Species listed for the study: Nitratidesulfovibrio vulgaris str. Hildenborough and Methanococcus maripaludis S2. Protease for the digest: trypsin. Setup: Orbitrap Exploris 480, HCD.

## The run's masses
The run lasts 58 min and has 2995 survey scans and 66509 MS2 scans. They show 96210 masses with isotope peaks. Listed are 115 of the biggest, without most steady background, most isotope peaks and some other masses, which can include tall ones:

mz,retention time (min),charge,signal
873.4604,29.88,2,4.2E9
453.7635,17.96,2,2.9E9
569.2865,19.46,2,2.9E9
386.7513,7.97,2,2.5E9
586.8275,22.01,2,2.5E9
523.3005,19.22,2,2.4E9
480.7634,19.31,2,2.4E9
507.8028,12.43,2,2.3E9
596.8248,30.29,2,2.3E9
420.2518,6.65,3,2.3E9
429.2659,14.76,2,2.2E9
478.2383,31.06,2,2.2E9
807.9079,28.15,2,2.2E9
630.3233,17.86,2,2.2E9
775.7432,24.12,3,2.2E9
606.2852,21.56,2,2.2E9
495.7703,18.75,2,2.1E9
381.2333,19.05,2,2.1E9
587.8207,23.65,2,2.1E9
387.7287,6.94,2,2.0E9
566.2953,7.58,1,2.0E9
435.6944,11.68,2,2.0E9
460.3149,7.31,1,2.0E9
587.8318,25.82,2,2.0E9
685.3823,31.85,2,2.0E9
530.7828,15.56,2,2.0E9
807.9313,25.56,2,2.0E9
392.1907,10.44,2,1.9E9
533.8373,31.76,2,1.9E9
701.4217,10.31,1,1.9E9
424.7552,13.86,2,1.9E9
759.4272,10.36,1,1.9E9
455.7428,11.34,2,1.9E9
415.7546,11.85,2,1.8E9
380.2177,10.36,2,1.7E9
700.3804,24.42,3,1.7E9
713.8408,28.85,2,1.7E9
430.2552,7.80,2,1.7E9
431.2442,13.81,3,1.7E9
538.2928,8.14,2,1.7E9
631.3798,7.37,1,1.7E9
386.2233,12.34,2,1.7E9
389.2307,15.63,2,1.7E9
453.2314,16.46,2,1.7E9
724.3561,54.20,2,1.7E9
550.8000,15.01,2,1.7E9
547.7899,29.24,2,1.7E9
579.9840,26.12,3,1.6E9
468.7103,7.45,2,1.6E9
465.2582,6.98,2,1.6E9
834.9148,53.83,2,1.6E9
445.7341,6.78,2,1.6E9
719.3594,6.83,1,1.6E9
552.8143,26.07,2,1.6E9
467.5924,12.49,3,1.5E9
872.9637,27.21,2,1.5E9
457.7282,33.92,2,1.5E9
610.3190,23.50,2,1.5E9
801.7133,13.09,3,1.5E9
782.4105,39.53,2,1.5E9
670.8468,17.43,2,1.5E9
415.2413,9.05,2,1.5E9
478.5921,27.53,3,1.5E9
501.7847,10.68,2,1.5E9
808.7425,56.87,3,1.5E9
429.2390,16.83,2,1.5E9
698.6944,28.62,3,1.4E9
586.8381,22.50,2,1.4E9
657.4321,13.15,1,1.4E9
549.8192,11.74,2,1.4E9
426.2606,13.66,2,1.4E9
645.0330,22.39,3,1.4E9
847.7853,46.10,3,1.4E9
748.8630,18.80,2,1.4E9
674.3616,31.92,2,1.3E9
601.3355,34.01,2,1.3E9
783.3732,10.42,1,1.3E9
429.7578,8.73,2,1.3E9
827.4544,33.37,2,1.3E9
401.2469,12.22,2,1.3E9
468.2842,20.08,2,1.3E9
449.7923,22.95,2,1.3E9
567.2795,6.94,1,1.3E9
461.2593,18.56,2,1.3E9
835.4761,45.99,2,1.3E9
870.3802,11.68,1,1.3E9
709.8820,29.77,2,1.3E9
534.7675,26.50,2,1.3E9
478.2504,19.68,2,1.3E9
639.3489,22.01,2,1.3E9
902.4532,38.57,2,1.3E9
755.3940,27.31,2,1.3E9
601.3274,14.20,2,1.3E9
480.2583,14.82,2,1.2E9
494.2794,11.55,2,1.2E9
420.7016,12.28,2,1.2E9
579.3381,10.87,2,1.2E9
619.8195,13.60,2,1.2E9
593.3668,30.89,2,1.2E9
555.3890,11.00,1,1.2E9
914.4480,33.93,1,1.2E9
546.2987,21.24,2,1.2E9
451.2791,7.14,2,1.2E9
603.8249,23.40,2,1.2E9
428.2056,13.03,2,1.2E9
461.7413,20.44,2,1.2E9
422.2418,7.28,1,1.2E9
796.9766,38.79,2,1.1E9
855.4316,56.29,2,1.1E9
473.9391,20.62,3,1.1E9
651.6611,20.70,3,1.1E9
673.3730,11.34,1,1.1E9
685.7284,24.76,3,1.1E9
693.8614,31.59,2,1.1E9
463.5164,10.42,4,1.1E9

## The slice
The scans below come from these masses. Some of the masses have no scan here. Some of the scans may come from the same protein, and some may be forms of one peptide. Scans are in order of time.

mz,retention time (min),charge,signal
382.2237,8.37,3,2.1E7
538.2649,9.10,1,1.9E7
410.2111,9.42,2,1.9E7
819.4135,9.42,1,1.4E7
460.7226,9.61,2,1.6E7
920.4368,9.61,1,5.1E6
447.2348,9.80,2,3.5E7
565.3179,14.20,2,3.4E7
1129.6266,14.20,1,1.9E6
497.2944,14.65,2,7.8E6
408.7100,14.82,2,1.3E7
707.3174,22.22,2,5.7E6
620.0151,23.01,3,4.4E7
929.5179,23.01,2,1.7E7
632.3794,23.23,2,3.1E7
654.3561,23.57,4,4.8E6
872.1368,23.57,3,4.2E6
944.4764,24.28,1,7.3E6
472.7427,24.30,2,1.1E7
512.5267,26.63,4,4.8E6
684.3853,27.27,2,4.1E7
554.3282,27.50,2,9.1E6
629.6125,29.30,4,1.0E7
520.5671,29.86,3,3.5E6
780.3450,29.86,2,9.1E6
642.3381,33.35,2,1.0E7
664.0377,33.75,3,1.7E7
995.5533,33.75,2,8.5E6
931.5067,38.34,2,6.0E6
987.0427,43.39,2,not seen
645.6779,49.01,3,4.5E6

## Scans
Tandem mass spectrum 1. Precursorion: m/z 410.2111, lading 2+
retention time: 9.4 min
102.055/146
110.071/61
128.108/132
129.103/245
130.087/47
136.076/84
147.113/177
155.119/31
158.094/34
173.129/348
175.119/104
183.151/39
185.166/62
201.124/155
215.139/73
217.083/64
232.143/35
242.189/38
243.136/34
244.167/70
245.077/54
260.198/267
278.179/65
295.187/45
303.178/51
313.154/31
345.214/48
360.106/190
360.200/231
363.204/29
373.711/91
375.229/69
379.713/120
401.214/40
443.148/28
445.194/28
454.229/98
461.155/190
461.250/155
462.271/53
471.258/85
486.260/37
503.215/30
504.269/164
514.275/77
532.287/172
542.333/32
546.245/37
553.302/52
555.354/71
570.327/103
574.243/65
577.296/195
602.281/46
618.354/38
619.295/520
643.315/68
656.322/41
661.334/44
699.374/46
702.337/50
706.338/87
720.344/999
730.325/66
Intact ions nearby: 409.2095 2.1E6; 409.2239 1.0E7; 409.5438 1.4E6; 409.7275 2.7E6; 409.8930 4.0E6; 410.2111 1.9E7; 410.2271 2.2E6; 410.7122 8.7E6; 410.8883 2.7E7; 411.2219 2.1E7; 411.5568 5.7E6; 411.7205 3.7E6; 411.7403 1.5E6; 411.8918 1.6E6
Peak assignments: 147.113 y1, 260.198 y2, 375.229 y3, 504.269 y4, 619.295 y5, 720.344 y6, 201.124 b2, 445.194 b4, 129.103 y1-H2O, 130.087 y1-NH3, 486.260 y4-H2O, 702.337 y6-H2O, 173.129 a2, 217.083 internal TD, 245.077 internal DE, 360.106 internal DED, 461.155 internal TDED, 102.055 Imm-E
Best match: VTDEDLK - 0.99
Protein: Cytochrome d ubiquinol oxidase, subunit II (cydB, Q726A3, Nitratidesulfovibrio vulgaris)
Further peaks fit a co-eluting peptide: KLDNVEATGAGR, 3+, precursor 410.89. Ions: 175.119 y1, 232.143 y2, 242.189 b2, 303.178 y3, 360.200 y4, 461.250 y5, 471.258 b4, 532.287 y6, 570.327 b5, 699.374 b6

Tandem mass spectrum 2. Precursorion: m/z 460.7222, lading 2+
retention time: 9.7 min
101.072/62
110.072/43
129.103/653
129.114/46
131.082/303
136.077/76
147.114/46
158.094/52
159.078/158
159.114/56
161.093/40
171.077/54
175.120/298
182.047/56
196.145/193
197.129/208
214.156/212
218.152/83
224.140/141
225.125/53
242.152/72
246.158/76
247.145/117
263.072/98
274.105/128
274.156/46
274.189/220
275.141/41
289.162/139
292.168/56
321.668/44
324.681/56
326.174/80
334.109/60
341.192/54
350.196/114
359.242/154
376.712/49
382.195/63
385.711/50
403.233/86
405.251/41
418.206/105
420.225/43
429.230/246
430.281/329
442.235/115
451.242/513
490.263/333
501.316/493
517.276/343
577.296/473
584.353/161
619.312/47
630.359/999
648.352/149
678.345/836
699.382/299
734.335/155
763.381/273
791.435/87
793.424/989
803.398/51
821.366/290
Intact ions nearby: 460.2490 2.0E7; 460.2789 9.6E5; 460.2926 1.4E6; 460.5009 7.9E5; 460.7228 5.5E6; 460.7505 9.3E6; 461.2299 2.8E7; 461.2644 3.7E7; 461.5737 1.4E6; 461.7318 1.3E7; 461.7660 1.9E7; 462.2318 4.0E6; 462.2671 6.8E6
Peak assignments: 175.120 y1, 490.263 y4, 619.312 y5, 734.335 y6, 821.366 y7, 158.094 y1-NH3, 159.114 a2, 129.114 Imm-R
Best match: VSDEDISR - 0.90
Protein: Methionine--tRNA ligase (metG, Q6M0E5, Methanococcus maripaludis)
Further peaks fit a co-eluting peptide: SADM[Oxidation]AALAR, 2+, precursor 461.23. Ions: 159.078 b2, 246.158 y2, 274.105 b3, 359.242 y3, 430.281 y4, 501.316 y5, 648.352 y6, 763.381 y7

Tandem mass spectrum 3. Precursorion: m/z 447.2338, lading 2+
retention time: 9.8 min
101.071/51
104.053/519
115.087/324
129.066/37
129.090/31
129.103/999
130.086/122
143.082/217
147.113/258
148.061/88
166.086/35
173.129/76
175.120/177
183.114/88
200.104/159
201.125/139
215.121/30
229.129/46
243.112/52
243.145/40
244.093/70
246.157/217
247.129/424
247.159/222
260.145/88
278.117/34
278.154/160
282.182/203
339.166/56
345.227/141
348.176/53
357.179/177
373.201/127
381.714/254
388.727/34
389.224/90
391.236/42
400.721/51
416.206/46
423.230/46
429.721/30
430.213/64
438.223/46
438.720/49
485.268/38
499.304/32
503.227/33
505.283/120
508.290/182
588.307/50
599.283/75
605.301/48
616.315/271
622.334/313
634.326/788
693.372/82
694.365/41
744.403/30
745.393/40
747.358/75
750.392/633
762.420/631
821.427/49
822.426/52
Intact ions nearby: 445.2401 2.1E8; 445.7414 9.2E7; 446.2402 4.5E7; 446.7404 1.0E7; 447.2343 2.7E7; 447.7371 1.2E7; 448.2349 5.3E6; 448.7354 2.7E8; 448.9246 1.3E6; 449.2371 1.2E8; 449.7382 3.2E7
Peak assignments: 147.113 y1, 278.154 y2, 391.236 y3, 505.283 y4, 634.326 y5, 762.420 y6, 381.714 y6++, 260.145 b2, 503.227 b4, 616.315 b5, 747.358 b6, 129.103 y1-H2O, 130.086 y1-NH3, 745.393 y6-NH3, 373.201 y6-NH3++, 599.283 b5-NH3, 438.720 precursor-NH3++, 339.166 internal ENL-H2O, 357.179 internal ENL, 104.053 Imm-M
Best match: MKENLMK - 0.99
Protein: Methionine--tRNA ligase (metG, Q6M0E5, Methanococcus maripaludis)
Further peaks fit a co-eluting peptide: AAGANYVAR, 2+, precursor 446.74. Ions: 143.082 b2, 175.120 y1, 200.104 b3, 246.157 y2, 345.227 y3, 508.290 y4, 622.334 y5, 693.372 y6, 750.392 y7, 821.427 y8

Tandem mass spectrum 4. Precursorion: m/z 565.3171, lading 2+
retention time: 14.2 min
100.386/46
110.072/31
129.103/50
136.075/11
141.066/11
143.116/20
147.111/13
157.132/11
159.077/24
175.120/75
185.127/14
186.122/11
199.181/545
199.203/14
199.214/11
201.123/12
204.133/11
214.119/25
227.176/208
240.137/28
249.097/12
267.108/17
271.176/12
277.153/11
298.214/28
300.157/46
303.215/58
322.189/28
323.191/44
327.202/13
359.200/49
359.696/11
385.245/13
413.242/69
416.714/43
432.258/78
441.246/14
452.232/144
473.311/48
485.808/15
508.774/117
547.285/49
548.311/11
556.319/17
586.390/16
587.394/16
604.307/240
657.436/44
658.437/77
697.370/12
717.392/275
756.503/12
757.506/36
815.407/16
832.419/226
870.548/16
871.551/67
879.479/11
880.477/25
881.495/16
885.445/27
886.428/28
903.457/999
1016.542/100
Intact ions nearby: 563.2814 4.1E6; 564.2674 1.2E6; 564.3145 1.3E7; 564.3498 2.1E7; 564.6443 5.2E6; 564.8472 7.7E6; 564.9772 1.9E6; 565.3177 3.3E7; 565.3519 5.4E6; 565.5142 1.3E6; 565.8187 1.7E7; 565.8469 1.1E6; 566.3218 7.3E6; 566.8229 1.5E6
Peak assignments: 175.120 y1, 303.215 y2, 432.258 y3, 547.285 y4, 604.307 y5, 717.392 y6, 359.200 y6++, 832.419 y7, 416.714 y7++, 903.457 y8, 452.232 y8++, 1016.542 y9, 508.774 y9++, 227.176 b2, 298.214 b3, 413.242 b4, 885.445 y8-H2O, 886.428 y8-NH3, 199.181 a2, 385.245 a4, 300.157 internal IAD
Best match: IIADLGDEKR - 0.99
Protein: Methionine--tRNA ligase (metG, Q6M0E5, Methanococcus maripaludis)
Further peaks fit a co-eluting peptide: GTVNVALPTKK, 2+, precursor 564.34. Ions: 159.077 b2, 473.311 y4, 657.436 y6, 756.503 y7, 870.548 y8

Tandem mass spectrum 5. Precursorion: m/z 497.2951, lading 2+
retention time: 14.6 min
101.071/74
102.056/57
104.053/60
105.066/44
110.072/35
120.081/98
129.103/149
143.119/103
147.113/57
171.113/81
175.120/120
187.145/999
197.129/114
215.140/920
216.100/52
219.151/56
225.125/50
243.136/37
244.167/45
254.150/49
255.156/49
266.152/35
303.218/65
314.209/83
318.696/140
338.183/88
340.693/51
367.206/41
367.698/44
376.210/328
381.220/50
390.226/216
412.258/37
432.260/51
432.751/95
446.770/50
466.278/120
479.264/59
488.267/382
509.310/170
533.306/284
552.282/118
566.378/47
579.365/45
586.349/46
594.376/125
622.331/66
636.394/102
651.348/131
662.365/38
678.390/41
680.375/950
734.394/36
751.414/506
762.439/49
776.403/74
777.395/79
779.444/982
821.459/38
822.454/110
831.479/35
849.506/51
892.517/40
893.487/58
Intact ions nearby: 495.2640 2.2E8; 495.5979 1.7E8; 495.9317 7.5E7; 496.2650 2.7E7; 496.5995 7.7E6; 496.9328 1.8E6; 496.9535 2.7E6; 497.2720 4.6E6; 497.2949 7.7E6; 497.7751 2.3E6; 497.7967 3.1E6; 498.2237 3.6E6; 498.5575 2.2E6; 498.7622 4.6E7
Peak assignments: 147.113 y1, 303.218 y2, 432.260 y3, 533.306 y4, 680.375 y5, 340.693 y5++, 779.444 y6, 390.226 y6++, 892.517 y7, 446.770 y7++, 215.140 b2, 314.209 b3, 129.103 y1-H2O, 662.365 y5-H2O, 381.220 y6-H2O++, 197.129 b2-H2O, 187.145 a2, 102.056 Imm-E, 120.081 Imm-F
Best match: TLVFTERK - 0.99
Protein: Methionine--tRNA ligase (metG, Q6M0E5, Methanococcus maripaludis)

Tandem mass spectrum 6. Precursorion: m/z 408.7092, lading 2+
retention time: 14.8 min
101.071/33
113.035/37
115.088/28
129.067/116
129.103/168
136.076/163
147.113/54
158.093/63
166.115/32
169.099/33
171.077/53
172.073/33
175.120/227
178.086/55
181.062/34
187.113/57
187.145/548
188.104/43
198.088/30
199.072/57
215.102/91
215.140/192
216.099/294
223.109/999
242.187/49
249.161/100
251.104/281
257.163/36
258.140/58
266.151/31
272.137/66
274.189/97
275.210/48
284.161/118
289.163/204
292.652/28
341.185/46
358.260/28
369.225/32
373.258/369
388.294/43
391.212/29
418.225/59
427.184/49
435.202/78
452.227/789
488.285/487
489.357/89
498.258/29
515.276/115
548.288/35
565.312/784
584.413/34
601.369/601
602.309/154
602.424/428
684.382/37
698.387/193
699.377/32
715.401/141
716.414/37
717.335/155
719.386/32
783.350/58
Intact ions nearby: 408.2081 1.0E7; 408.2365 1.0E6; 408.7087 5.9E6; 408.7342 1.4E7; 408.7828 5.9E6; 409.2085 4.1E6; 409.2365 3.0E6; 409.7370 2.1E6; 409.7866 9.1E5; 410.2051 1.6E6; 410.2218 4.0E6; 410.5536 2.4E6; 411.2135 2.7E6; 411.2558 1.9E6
Peak assignments: 175.120 y1, 418.225 y3, 515.276 y4, 258.140 y4++, 602.309 y5, 717.335 y6, 215.102 b2, 158.093 y1-NH3, 292.652 y5-H2O++
Best match: VDSPGWR - 0.90; else SYIYGGR at M+1 - 0.05
The fragments do not clearly separate these candidates.
Protein: Cytochrome d ubiquinol oxidase, subunit II (cydB, Q726A3, Nitratidesulfovibrio vulgaris)

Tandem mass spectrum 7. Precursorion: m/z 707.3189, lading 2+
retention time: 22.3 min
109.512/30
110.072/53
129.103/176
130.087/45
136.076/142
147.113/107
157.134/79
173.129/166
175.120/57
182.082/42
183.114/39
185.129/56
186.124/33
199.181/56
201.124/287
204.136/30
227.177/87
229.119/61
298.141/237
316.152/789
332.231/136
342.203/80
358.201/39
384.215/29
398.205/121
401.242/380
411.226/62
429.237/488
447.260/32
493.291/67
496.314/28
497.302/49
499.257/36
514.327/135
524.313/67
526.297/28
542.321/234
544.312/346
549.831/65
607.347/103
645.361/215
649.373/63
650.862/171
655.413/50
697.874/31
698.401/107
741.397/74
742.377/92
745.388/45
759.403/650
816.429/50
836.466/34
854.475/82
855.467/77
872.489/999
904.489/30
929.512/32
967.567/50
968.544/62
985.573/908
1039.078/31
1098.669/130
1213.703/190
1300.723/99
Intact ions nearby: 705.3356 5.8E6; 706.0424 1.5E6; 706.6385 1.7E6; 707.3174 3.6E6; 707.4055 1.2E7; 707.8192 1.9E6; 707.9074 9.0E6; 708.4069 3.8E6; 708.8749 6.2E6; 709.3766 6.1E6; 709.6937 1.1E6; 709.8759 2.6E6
Peak assignments: none
Best match: not identified
Part of the spectrum fits: LSDILLNTPDGKK, 2+, precursor 707.41. Ions: 147.113 y1, 201.124 b2, 316.152 b3, 332.231 y3, 429.237 b4, 447.260 y4, 542.321 b5, 544.312 y5, 645.361 y6, 759.403 y7, 872.489 y8, 985.573 y9

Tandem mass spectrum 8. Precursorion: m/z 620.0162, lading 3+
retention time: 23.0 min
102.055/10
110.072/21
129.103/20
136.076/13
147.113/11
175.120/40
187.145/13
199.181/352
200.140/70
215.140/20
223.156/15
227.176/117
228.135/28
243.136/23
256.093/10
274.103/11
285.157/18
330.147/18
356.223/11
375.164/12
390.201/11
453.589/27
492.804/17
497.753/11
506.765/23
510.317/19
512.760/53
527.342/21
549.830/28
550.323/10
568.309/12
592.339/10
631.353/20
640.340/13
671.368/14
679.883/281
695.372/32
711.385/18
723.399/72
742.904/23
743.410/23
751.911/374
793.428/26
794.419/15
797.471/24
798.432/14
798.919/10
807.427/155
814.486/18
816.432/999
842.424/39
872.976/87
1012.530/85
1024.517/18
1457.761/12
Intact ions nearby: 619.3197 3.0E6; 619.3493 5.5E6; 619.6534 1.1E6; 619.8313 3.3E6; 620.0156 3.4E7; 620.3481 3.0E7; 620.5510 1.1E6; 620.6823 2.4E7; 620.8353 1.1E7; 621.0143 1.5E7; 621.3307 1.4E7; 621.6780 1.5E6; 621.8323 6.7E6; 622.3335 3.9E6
Peak assignments: 175.120 y1, 527.342 y4, 814.486 y7, 492.804 y9++, 549.830 y10++, 631.353 y11++, 679.883 y12++, 723.399 y13++, 751.911 y14++, 816.432 y15++, 872.976 y16++, 227.176 b2, 356.223 b3, 510.317 y4-NH3, 797.471 y7-NH3, 671.368 y12-NH3++, 742.904 y14-H2O++, 807.427 y15-H2O++, 199.181 a2, 215.140 internal IE-CO, 243.136 internal IE, 256.093 internal EGS-H2O, 274.103 internal EGS, 102.055 Imm-E, 136.076 Imm-Y, 743.410 y14-H2O++ M+1
Best match: LIEGSPYNAVSTVPVRR - 0.99
Protein: CreA protein (creA, Q72EK5, Nitratidesulfovibrio vulgaris)
Further peaks fit a co-eluting peptide: NIGIMAHIDAGK, 2+, precursor 620.33. Ions: 147.113 y1, 228.135 b2, 285.157 b3, 390.201 y4, 640.340 y6, 711.385 y7, 842.424 y8, 1012.530 y10

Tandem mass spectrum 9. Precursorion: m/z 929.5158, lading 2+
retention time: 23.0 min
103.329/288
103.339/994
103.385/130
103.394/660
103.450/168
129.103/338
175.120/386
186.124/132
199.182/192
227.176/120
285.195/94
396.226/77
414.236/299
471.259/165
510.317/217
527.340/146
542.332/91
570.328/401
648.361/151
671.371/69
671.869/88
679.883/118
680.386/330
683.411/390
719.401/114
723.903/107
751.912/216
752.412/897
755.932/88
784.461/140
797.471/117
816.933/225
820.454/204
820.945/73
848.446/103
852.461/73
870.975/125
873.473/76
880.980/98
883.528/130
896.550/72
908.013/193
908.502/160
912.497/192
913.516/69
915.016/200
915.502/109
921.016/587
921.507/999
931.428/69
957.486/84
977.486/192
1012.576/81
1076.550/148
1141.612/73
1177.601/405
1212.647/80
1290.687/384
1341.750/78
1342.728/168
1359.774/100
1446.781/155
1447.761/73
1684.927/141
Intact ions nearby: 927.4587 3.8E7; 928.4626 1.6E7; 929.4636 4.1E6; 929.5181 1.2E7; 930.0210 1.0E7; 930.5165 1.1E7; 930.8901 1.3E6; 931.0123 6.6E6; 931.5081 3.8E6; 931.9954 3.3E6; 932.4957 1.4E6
Same neutral mass as scan 8, in a different charge state and at about the same time. Recurring here: that scan's b2, y1, y4, y12++ and y14++.
Peak assignments: 175.120 y1, 527.340 y4, 679.883 y12++, 751.912 y14++, 227.176 b2, 510.317 y4-NH3, 797.471 y7-NH3, 671.371 y12-NH3++, 199.182 a2, 671.869 y12-NH3++ M+1
Best match: LIEGSPYNAVSTVPVRR - 0.90
Protein: CreA protein (creA, Q72EK5, Nitratidesulfovibrio vulgaris)

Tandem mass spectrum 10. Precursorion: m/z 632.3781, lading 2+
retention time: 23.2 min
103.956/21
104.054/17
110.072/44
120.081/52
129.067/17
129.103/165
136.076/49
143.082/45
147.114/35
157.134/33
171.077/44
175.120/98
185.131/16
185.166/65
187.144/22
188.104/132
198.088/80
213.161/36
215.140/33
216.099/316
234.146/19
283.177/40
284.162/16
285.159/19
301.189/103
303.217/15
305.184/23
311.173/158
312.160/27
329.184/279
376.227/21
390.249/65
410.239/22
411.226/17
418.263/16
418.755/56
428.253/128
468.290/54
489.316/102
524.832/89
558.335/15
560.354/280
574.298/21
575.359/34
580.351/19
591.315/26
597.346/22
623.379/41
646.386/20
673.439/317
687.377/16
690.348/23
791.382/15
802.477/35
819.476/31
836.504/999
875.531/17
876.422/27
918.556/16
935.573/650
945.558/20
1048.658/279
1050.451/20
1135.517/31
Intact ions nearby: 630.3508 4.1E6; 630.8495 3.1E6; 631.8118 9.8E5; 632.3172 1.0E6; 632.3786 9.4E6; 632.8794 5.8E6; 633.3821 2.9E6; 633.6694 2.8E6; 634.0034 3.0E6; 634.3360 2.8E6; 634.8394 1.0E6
Peak assignments: 175.120 y1, 303.217 y2, 390.249 y3, 489.316 y4, 560.354 y5, 673.439 y6, 836.504 y7, 418.755 y7++, 935.573 y8, 468.290 y8++, 1048.658 y9, 524.832 y9++, 575.359 y10++, 216.099 b2, 329.184 b3, 428.253 b4, 591.315 b5, 819.476 y7-NH3, 198.088 b2-H2O, 311.173 b3-H2O, 312.160 b3-NH3, 410.239 b4-H2O, 411.226 b4-NH3, 687.377 b6-NH3, 188.104 a2, 301.189 a3, 623.379 precursor-H2O++, 157.134 internal LA-CO, 185.131 internal LA, 185.166 internal LV-CO, 187.144 internal TL-CO, 213.161 internal LV, 215.140 internal TL, 376.227 internal LVY, 136.076 Imm-Y
Best match: NTLVYLAVSKR - 0.99
Protein: CreA protein (creA, Q72EK5, Nitratidesulfovibrio vulgaris)

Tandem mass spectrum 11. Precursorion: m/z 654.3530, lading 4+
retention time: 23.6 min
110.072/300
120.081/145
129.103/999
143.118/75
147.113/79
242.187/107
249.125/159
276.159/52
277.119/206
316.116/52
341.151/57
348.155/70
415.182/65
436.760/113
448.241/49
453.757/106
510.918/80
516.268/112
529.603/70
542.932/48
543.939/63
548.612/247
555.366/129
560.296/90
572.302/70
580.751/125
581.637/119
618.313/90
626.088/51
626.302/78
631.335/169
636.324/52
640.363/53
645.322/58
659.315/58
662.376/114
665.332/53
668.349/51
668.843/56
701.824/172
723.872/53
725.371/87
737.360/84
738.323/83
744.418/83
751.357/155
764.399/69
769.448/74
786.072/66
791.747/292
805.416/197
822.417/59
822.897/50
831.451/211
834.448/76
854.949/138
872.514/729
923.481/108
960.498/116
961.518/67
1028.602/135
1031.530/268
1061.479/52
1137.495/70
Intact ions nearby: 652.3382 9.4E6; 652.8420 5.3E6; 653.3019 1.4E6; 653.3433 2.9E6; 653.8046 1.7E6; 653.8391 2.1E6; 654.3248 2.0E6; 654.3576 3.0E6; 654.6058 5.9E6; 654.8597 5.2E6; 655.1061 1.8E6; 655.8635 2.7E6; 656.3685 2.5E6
Peak assignments: 147.113 y1, 276.159 y2, 448.241 y4, 662.376 y6, 872.514 y8, 436.760 y8++, 1028.602 y10, 640.363 y12++, 805.416 y16++, 854.949 y17++, 923.481 y18++, 791.747 y23+++, 834.448 y24+++, 242.187 b2, 769.448 b7, 453.757 b8++, 668.349 b13++, 725.371 b14++, 529.603 b15+++, 822.417 b16++, 548.612 b16+++, 581.637 b17+++, 129.103 y1-H2O, 316.116 internal GEE, 415.182 internal GEEV, 110.072 Imm-H
Best match: LKGEEVIHVGGTDNHGVPITLTAEK - 0.99
Protein: Methionine--tRNA ligase (metG, Q6M0E5, Methanococcus maripaludis)

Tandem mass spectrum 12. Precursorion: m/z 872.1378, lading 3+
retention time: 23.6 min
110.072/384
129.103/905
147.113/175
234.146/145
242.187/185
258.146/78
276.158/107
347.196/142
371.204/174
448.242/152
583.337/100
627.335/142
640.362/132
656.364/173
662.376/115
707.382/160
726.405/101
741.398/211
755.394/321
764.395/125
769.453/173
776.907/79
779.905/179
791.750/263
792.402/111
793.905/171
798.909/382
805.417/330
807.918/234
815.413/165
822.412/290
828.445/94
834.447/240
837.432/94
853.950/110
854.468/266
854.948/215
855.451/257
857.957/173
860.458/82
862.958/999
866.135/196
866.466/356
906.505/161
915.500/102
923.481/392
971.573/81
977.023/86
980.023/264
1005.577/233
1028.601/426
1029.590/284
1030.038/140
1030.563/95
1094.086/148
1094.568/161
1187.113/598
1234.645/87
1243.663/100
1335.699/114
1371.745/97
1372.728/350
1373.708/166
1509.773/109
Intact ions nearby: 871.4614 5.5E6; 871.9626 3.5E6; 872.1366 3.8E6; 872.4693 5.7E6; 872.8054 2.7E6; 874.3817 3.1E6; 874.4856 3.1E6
The same neutral mass as scan 11, in a different charge state and at about the same time. The peaks in common include that scan's y4, y6, y10, y12++, y16++, y17++, y18++ and y24+++.
Peak assignments: 147.113 y1, 276.158 y2, 347.196 y3, 448.242 y4, 662.376 y6, 971.573 y9, 1028.601 y10, 583.337 y11++, 640.362 y12++, 776.907 y15++, 805.417 y16++, 854.948 y17++, 923.481 y18++, 980.023 y19++, 1094.086 y21++, 1187.113 y23++, 834.447 y24+++, 242.187 b2, 656.364 b6, 769.453 b7, 906.505 b8, 1005.577 b9, 1335.699 b13, 793.905 b15++, 822.412 b16++, 977.023 b19++, 1234.645 b24++, 129.103 y1-H2O, 258.146 y2-H2O, 866.135 precursor-H2O+++, 866.466 precursor-NH3+++, 110.072 Imm-H, 855.451 y17++ M+1
Best match: LKGEEVIHVGGTDNHGVPITLTAEK - 0.99
Protein: Methionine--tRNA ligase (metG, Q6M0E5, Methanococcus maripaludis)

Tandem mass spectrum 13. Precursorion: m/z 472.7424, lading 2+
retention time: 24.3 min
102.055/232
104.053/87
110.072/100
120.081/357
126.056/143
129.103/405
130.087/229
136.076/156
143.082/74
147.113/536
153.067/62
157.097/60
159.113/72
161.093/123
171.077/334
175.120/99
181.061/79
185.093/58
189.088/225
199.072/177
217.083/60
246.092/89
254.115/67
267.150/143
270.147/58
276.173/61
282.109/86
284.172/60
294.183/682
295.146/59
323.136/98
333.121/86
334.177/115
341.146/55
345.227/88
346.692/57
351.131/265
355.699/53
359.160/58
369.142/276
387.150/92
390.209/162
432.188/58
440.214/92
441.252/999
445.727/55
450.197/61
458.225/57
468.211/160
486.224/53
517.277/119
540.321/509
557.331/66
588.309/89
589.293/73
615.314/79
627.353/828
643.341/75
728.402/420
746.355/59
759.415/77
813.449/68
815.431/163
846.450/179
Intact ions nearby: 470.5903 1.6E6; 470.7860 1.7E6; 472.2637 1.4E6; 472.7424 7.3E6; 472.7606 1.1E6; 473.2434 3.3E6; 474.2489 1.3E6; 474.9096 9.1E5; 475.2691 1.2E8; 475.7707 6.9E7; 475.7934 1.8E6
Peak assignments: 147.113 y1, 294.183 y2, 441.252 y3, 540.321 y4, 627.353 y5, 728.402 y6, 815.431 y7, 217.083 b2, 129.103 y1-H2O, 130.087 y1-NH3, 276.173 y2-H2O, 355.699 y6-H2O++, 199.072 b2-H2O, 387.150 b4-H2O, 486.224 b5-H2O, 102.055 a1, 189.088 a2, 267.150 internal FF-CO, 295.146 internal FF, 334.177 internal SVF, 120.081 Imm-F
Best match: ESTSVFFK - 0.99
Protein: CreA protein (creA, Q72EK5, Nitratidesulfovibrio vulgaris)

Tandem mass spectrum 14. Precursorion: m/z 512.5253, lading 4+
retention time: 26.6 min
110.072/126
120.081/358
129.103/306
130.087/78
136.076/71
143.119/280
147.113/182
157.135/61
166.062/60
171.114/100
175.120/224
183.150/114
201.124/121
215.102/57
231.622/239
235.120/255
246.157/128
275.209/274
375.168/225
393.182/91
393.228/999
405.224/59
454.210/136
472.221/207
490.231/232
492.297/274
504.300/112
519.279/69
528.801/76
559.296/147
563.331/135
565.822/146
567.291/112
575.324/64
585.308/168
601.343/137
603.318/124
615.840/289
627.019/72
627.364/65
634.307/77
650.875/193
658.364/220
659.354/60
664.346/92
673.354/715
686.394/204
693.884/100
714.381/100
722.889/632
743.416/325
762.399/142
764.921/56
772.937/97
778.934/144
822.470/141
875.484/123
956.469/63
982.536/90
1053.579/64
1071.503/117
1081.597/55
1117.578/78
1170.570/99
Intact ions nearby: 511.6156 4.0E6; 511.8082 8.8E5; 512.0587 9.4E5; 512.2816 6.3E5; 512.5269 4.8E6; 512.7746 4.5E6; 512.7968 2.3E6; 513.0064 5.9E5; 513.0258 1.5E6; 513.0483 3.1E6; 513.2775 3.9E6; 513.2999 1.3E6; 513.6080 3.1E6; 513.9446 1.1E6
Peak assignments: 147.113 y1, 275.209 y2, 519.279 y4, 634.307 y5, 762.399 y6, 875.484 y7, 559.296 y9++, 615.840 y10++, 673.354 y11++, 722.889 y12++, 393.182 b4, 490.231 b5, 603.318 b6, 129.103 y1-H2O, 130.087 y1-NH3, 664.346 y11-H2O++, 714.381 y12-NH3++, 375.168 b4-H2O, 472.221 b5-H2O, 585.308 b6-H2O, 575.324 a6, 215.102 internal VD, 120.081 Imm-F
Best match: FGSTPIVDLNQLKDEDKK - 0.99
Protein: Methionine--tRNA ligase (metG, Q6M0E5, Methanococcus maripaludis)
Further peaks fit a co-eluting peptide: GLPHVTITRPVEANAVFAR, 4+, precursor 512.79. Ions: 171.114 b2, 175.120 y1, 246.157 y2, 393.228 y3, 405.224 b4, 492.297 y4, 563.331 y5

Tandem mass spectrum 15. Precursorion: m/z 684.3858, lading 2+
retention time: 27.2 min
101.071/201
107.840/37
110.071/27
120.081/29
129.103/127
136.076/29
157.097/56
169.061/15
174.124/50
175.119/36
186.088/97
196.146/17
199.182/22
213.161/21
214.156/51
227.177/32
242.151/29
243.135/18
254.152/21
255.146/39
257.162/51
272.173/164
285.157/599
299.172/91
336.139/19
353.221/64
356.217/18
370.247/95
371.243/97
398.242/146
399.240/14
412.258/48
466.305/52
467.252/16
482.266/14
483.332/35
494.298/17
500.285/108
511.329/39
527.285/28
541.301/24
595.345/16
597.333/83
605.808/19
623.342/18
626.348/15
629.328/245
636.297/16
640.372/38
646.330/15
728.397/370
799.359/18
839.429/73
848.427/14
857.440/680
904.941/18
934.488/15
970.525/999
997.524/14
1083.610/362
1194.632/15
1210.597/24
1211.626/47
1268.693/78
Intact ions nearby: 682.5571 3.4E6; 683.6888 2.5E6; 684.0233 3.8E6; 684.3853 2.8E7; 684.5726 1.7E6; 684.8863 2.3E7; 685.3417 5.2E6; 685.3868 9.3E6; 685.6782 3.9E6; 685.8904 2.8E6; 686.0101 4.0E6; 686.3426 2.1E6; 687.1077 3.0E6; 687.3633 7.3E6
Peak assignments: 175.119 y1, 272.173 y2, 371.243 y3, 500.285 y4, 629.328 y5, 728.397 y6, 857.440 y7, 970.525 y8, 1083.610 y9, 1268.693 y11, 157.097 b2, 285.157 b3, 398.242 b4, 511.329 b5, 640.372 b6, 997.524 b9, 255.146 y2-NH3, 839.429 y7-H2O, 1194.632 y10-NH3, 597.333 y10-H2O++, 494.298 b5-NH3, 623.342 b6-NH3, 129.103 a2, 257.162 a3, 370.247 a4, 483.332 a5, 186.088 internal GQ, 199.182 internal IL-CO, 214.156 internal QI-CO, 227.177 internal IL, 242.151 internal QI, 243.135 internal LE, 299.172 internal GQI, 356.217 internal ILE, 412.258 internal GQIL, 101.071 Imm-Q
Best match: VGQILEVEEVPR - 0.99
Protein: Methionine--tRNA ligase (metG, Q6M0E5, Methanococcus maripaludis)

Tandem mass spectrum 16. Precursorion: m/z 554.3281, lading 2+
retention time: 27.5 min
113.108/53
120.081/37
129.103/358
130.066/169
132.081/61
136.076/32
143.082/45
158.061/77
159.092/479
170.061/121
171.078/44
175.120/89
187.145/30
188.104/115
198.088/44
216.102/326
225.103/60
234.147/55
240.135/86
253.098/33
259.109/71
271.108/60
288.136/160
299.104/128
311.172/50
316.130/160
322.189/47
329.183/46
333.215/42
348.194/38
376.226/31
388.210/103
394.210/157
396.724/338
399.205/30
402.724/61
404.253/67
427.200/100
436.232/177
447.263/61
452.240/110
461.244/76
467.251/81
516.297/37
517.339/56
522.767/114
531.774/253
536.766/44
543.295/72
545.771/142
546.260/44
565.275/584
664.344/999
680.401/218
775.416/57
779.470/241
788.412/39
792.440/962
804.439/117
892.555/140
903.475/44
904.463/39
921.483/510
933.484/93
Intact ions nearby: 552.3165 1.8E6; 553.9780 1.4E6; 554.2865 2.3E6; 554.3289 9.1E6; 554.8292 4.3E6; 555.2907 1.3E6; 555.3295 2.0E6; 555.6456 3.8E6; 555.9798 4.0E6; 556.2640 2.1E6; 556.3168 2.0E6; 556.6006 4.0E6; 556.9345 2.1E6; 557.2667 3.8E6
Against scan 10, the neutral mass is about 156.10 Da lighter. Shared peaks include that scan's b2 and b3. Moved by the same mass: scan 10's y3 to 234.147 (y2 here), y4 to 333.215 (y3 here), y5 to 404.253 (y4 here), y6 to 517.339 (y5 here), y7 to 680.401 (y6 here).
Peak assignments: 234.147 y2, 333.215 y3, 404.253 y4, 517.339 y5, 680.401 y6, 779.470 y7, 892.555 y8, 216.102 b2, 329.183 b3, 129.103 y1-H2O, 198.088 b2-H2O, 311.172 b3-H2O, 188.104 a2, 136.076 Imm-Y
Best match: NTLVYLAVSK - 0.99
Protein: CreA protein (creA, Q72EK5, Nitratidesulfovibrio vulgaris)

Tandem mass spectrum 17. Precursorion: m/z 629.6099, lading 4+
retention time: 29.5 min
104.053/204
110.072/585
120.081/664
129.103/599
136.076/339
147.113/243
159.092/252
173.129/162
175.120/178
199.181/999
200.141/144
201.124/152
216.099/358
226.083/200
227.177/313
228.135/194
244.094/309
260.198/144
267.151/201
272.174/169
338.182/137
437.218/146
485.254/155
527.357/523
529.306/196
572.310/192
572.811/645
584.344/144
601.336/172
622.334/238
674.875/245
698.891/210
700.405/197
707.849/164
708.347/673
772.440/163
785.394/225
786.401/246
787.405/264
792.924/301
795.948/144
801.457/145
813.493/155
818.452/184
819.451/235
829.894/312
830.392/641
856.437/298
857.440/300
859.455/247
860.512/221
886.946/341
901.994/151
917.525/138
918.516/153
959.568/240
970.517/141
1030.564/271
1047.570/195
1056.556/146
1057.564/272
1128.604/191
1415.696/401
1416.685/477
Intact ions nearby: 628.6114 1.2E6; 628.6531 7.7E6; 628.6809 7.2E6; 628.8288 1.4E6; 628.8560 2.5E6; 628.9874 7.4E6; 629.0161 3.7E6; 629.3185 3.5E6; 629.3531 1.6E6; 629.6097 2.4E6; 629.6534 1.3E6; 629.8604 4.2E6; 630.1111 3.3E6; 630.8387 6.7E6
Peak assignments: 147.113 y1, 260.198 y2, 527.357 y5, 860.512 y7, 959.568 y8, 584.344 y10++, 772.440 y20+++, 801.457 y21+++, 601.336 y21++++, 201.124 b2, 338.182 b3, 485.254 b4, 674.875 b12++, 901.994 b16++, 1128.604 b20++, 129.103 y1-H2O, 819.451 b15-H2O++, 173.129 a2, 110.072 Imm-H, 120.081 Imm-F, 159.092 Imm-W
Best match: ISHFIGKDITVHHAVFWPGILK - 0.99
Protein: Methionine--tRNA ligase (metG, Q6M0E5, Methanococcus maripaludis)

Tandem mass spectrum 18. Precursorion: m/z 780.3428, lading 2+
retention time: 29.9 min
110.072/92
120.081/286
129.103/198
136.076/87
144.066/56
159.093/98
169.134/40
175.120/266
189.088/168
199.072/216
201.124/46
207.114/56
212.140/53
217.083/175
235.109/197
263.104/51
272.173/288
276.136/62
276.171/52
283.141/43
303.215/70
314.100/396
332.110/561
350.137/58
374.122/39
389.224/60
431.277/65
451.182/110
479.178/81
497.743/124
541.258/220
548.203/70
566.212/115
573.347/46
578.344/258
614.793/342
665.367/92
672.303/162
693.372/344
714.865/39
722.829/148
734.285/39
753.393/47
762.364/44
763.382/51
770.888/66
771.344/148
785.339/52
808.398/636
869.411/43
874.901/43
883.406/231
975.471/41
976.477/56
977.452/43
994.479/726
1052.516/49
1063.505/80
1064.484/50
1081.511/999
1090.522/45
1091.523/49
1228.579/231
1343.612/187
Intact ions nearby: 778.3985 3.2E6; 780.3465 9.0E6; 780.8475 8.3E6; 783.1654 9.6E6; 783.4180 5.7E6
Peak assignments: 175.120 y1, 303.215 y2, 431.277 y3, 578.344 y4, 693.372 y5, 808.398 y6, 994.479 y7, 497.743 y7++, 1081.511 y8, 541.258 y8++, 1228.579 y9, 614.793 y9++, 1343.612 y10, 672.303 y10++, 722.829 y11++, 217.083 b2, 332.110 b3, 479.178 b4, 566.212 b5, 977.452 y7-NH3, 1063.505 y8-H2O, 1064.484 y8-NH3, 199.072 b2-H2O, 314.100 b3-H2O, 548.203 b5-H2O, 734.285 b6-H2O, 189.088 a2, 451.182 a4, 771.344 precursor-H2O++, 207.114 internal FS-CO, 235.109 internal FS, 263.104 internal DF, 276.136 internal FQ, 350.137 internal DFS, 120.081 Imm-F, 159.093 Imm-W
Best match: DTDFSWDDFQKR - 0.99
Protein: Methionine--tRNA ligase (metG, Q6M0E5, Methanococcus maripaludis)

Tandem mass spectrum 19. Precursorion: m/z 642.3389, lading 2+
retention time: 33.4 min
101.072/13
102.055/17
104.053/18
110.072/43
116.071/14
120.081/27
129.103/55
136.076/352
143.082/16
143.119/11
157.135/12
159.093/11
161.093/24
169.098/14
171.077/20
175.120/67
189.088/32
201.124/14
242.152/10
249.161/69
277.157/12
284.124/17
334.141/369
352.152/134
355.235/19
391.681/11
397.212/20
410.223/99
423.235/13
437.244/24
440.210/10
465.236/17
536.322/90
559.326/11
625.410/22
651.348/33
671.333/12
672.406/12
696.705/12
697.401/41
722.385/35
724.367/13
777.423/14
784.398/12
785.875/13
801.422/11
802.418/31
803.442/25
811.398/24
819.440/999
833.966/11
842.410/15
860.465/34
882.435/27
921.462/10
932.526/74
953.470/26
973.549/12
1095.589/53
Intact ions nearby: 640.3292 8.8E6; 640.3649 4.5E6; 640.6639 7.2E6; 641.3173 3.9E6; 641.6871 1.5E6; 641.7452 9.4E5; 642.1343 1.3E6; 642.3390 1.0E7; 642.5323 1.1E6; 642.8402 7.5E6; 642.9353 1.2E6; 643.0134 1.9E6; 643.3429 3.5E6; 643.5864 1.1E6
Peak assignments: 175.120 y1, 423.235 y3, 536.322 y4, 651.348 y5, 722.385 y6, 819.440 y7, 410.223 y7++, 932.526 y8, 1095.589 y9, 189.088 b2, 352.152 b3, 465.236 b4, 801.422 y7-H2O, 802.418 y7-NH3, 171.077 b2-H2O, 334.141 b3-H2O, 161.093 a2, 437.244 a4, 169.098 internal PA, 249.161 internal YI-CO, 277.157 internal YI, 284.124 internal PAD, 397.212 internal IPAD, 120.081 Imm-F, 136.076 Imm-Y
Best match: STYIPADIFTR - 0.99
Protein: Methionine--tRNA ligase (metG, Q6M0E5, Methanococcus maripaludis)
Further peaks fit a co-eluting peptide: RVALQEYLAASSSEFVR, 3+, precursor 642.68. Ions: 697.401 b6, 724.367 y6, 811.398 y7, 860.465 b7, 882.435 y8, 953.470 y9, 973.549 b8

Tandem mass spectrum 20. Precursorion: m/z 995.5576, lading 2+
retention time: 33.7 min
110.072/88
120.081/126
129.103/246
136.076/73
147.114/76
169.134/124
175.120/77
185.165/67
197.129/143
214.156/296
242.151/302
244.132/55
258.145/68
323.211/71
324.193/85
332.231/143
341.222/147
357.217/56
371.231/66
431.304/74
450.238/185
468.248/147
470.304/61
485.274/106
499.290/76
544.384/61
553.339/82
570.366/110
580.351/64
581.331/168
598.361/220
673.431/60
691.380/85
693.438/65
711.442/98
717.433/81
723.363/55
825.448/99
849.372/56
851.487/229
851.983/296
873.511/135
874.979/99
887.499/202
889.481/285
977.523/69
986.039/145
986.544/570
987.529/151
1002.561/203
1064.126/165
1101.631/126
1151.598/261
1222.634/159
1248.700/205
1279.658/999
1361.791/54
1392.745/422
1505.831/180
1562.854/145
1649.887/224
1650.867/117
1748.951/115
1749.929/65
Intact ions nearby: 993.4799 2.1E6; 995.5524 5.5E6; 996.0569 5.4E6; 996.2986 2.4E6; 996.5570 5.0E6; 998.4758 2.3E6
Peak assignments: 147.114 y1, 332.231 y3, 431.304 y4, 544.384 y5, 673.431 y6, 873.511 y8, 1151.598 y10, 1222.634 y11, 1279.658 y12, 1392.745 y13, 1505.831 y14, 1562.854 y15, 1649.887 y16, 825.448 y16++, 1748.951 y17, 874.979 y17++, 242.151 b2, 341.222 b3, 485.274 b5, 598.361 b6, 711.442 b7, 1002.561 b10, 129.103 y1-H2O, 323.211 b3-H2O, 324.193 b3-NH3, 468.248 b5-NH3, 580.351 b6-H2O, 581.331 b6-NH3, 693.438 b7-H2O, 214.156 a2, 570.366 a6, 986.544 precursor-H2O++, 244.132 internal VSG, 258.145 internal SGL, 357.217 internal IVSG, 371.231 internal SGLI, 136.076 Imm-Y
Best match: QIVSGLIGAYDAEELVGKK - 0.99
Protein: Methionine--tRNA ligase (metG, Q6M0E5, Methanococcus maripaludis)

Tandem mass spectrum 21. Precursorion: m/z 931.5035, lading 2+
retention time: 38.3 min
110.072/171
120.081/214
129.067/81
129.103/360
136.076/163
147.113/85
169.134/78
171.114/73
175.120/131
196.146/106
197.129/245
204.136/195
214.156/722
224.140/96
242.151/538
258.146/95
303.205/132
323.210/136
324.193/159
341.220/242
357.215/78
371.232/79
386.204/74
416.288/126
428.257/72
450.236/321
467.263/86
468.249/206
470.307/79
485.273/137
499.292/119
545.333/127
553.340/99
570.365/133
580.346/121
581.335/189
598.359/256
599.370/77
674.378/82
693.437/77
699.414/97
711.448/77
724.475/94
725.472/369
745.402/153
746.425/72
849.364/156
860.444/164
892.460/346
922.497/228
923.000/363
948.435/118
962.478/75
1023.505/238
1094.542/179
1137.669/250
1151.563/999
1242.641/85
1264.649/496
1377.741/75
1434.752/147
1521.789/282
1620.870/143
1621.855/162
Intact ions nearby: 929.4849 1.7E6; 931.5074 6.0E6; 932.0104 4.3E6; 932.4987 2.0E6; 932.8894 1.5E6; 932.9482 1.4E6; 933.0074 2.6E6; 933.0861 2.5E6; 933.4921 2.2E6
Against scan 20, this peptide measures about 128.11 Da lighter. The peaks in common include scan 20's b2, b3, b5, b6, b7 and y1. Shifted by that mass: scan 20's y6 to 545.333 (y5 here), y10 to 1023.505 (y9 here), y11 to 1094.542 (y10 here), y12 to 1151.563 (y11 here), y13 to 1264.649 (y12 here).
Peak assignments: 147.113 y1, 204.136 y2, 303.205 y3, 416.288 y4, 545.333 y5, 674.378 y6, 860.444 y8, 1023.505 y9, 1094.542 y10, 1151.563 y11, 1264.649 y12, 1377.741 y13, 1434.752 y14, 1521.789 y15, 1620.870 y16, 242.151 b2, 341.220 b3, 428.257 b4, 485.273 b5, 598.359 b6, 711.448 b7, 129.103 y1-H2O, 224.140 b2-H2O, 323.210 b3-H2O, 324.193 b3-NH3, 467.263 b5-H2O, 468.249 b5-NH3, 580.346 b6-H2O, 581.335 b6-NH3, 693.437 b7-H2O, 214.156 a2, 570.365 a6, 922.497 precursor-H2O++, 923.000 precursor-NH3++, 129.067 internal GA, 171.114 internal GL, 258.146 internal SGL, 357.215 internal IVSG, 371.232 internal SGLI, 136.076 Imm-Y
Best match: QIVSGLIGAYDAEELVGK - 0.99
Protein: Methionine--tRNA ligase (metG, Q6M0E5, Methanococcus maripaludis)

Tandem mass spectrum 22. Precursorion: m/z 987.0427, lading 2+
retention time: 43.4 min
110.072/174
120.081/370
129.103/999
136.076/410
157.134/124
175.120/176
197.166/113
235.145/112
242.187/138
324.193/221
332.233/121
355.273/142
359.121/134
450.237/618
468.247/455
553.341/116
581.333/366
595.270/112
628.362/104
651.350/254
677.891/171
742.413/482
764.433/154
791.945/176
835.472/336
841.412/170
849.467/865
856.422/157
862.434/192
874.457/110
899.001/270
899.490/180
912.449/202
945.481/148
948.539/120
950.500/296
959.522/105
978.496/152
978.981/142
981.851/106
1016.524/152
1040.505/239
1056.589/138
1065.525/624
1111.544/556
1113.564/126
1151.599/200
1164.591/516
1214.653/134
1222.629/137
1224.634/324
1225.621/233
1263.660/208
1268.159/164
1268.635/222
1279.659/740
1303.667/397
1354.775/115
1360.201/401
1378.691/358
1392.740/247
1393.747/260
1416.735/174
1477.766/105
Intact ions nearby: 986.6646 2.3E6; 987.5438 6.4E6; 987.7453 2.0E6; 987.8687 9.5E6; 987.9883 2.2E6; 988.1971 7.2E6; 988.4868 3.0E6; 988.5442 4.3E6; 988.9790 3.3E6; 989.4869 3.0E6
Against scan 20, the neutral mass is about 17.03 Da lighter. Recurring here: scan 20's y3, y10, y11, y12 and y13. Shifted by that mass: that scan's b3 to 324.193, b5 to 468.247, b6 to 581.333.
Peak assignments: 332.233 y3, 1151.599 y10, 1222.629 y11, 1279.659 y12, 1392.740 y13, 324.193 b3, 468.247 b5, 581.333 b6, 129.103 y1-H2O, 450.237 b5-H2O, 553.341 a6, 136.076 Imm-Y, 1393.747 y13 M+1
Best match: [Gln->pyro-Glu]-QIVSGLIGAYDAEELVGKK - 0.90
Protein: Methionine--tRNA ligase (metG, Q6M0E5, Methanococcus maripaludis)
Further peaks fit a co-eluting peptide: KLIAGELRDGTTVEVDVVDDALSFRIE, 3+, precursor 987.54. Ions: 242.187 b2, 355.273 b3, 651.350 y5, 764.433 y6, 835.472 y7, 950.500 y8, 1065.525 y9, 1164.591 y10, 1263.660 y11, 1354.775 b13, 1378.691 y12, 1477.766 y13

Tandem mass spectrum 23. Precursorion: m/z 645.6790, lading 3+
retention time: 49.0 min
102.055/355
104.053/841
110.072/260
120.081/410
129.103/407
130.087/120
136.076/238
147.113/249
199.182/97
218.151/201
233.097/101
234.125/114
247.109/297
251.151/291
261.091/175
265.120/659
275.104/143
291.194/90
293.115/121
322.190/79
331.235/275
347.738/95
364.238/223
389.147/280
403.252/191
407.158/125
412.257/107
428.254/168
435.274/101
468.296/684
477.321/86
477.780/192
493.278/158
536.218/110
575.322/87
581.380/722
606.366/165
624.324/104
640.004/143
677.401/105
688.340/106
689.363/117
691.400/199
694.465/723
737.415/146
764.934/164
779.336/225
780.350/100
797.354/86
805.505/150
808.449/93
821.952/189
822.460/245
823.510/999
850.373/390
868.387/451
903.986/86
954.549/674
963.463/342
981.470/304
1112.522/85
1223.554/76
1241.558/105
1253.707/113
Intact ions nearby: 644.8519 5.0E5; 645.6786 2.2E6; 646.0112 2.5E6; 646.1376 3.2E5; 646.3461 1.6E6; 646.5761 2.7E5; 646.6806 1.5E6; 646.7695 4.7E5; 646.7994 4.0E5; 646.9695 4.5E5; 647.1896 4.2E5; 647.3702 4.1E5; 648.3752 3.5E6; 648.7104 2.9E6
Peak assignments: 147.113 y1, 218.151 y2, 331.235 y3, 468.296 y4, 581.380 y5, 291.194 y5++, 694.465 y6, 347.738 y6++, 823.510 y7, 412.257 y7++, 954.549 y8, 477.780 y8++, 1253.707 y11, 691.400 y12++, 764.934 y13++, 821.952 y14++, 293.115 b2, 407.158 b3, 797.354 b6, 868.387 b7, 981.470 b8, 1112.522 b9, 1241.558 b10, 129.103 y1-H2O, 130.087 y1-NH3, 805.505 y7-H2O, 403.252 y7-H2O++, 275.104 b2-H2O, 389.147 b3-H2O, 536.218 b4-H2O, 779.336 b6-H2O, 850.373 b7-H2O, 963.463 b8-H2O, 1223.554 b10-H2O, 102.055 a1, 265.120 a2, 640.004 precursor-NH3+++, 233.097 internal ME-CO, 251.151 internal IH, 261.091 internal ME, 322.190 internal HLA, 364.238 internal IIH, 428.254 internal KDAL, 435.274 internal IHLA, 477.321 internal IIHL, 493.278 internal EIIH, 104.053 Imm-M, 110.072 Imm-H, 120.081 Imm-F, 136.076 Imm-Y, 822.460 y14++ M+1
Best match: EYNFKDALMEIIHLAK - 0.99
Protein: Methionine--tRNA ligase (metG, Q6M0E5, Methanococcus maripaludis)

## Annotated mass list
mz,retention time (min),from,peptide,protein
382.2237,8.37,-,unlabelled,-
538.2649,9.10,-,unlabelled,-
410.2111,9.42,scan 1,VTDEDLK,cydB
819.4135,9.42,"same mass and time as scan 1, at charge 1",VTDEDLK,cydB
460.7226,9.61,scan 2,VSDEDISR,metG
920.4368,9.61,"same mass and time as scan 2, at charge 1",VSDEDISR,metG
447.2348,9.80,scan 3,MKENLMK,metG
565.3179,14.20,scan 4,IIADLGDEKR,metG
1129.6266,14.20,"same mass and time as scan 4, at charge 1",IIADLGDEKR,metG
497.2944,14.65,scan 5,TLVFTERK,metG
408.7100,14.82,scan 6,VDSPGWR,cydB
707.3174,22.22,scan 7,unlabelled,-
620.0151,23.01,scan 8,LIEGSPYNAVSTVPVRR,creA
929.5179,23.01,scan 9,LIEGSPYNAVSTVPVRR,creA
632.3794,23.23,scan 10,NTLVYLAVSKR,creA
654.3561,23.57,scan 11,LKGEEVIHVGGTDNHGVPITLTAEK,metG
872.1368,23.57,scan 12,LKGEEVIHVGGTDNHGVPITLTAEK,metG
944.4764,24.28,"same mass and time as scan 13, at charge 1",ESTSVFFK,creA
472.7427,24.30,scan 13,ESTSVFFK,creA
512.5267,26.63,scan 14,FGSTPIVDLNQLKDEDKK,metG
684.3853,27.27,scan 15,VGQILEVEEVPR,metG
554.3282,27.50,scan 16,NTLVYLAVSK,creA
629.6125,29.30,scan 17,ISHFIGKDITVHHAVFWPGILK,metG
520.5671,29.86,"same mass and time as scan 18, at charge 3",DTDFSWDDFQKR,metG
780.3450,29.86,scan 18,DTDFSWDDFQKR,metG
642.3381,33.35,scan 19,STYIPADIFTR,metG
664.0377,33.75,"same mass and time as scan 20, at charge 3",QIVSGLIGAYDAEELVGKK,metG
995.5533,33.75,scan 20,QIVSGLIGAYDAEELVGKK,metG
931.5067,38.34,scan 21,QIVSGLIGAYDAEELVGK,metG
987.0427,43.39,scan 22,[Gln->pyro-Glu]-QIVSGLIGAYDAEELVGKK,metG
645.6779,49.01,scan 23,EYNFKDALMEIIHLAK,metG

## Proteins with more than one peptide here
- Scans 1 and 6: 2 peptides of Cytochrome d ubiquinol oxidase, subunit II (cydB, Q726A3, Nitratidesulfovibrio vulgaris). These scans cover residues 105-111 and 330-336 of its 341 residues.
- Scans 2, 3, 4, 5, 11, 12, 14, 15, 17, 18, 19, 20, 21, 22 and 23: 13 peptides of Methionine--tRNA ligase (metG, Q6M0E5, Methanococcus maripaludis). These scans cover residues 23-33, 37-61, 279-300, 359-370, 386-411, 429-444, 520-534, 571-582 and 589-617 of its 663 residues.
- Scans 8, 9, 10, 13 and 16: 4 peptides of CreA protein (creA, Q72EK5, Nitratidesulfovibrio vulgaris). These scans cover residues 94-101 and 114-141 of its 141 residues.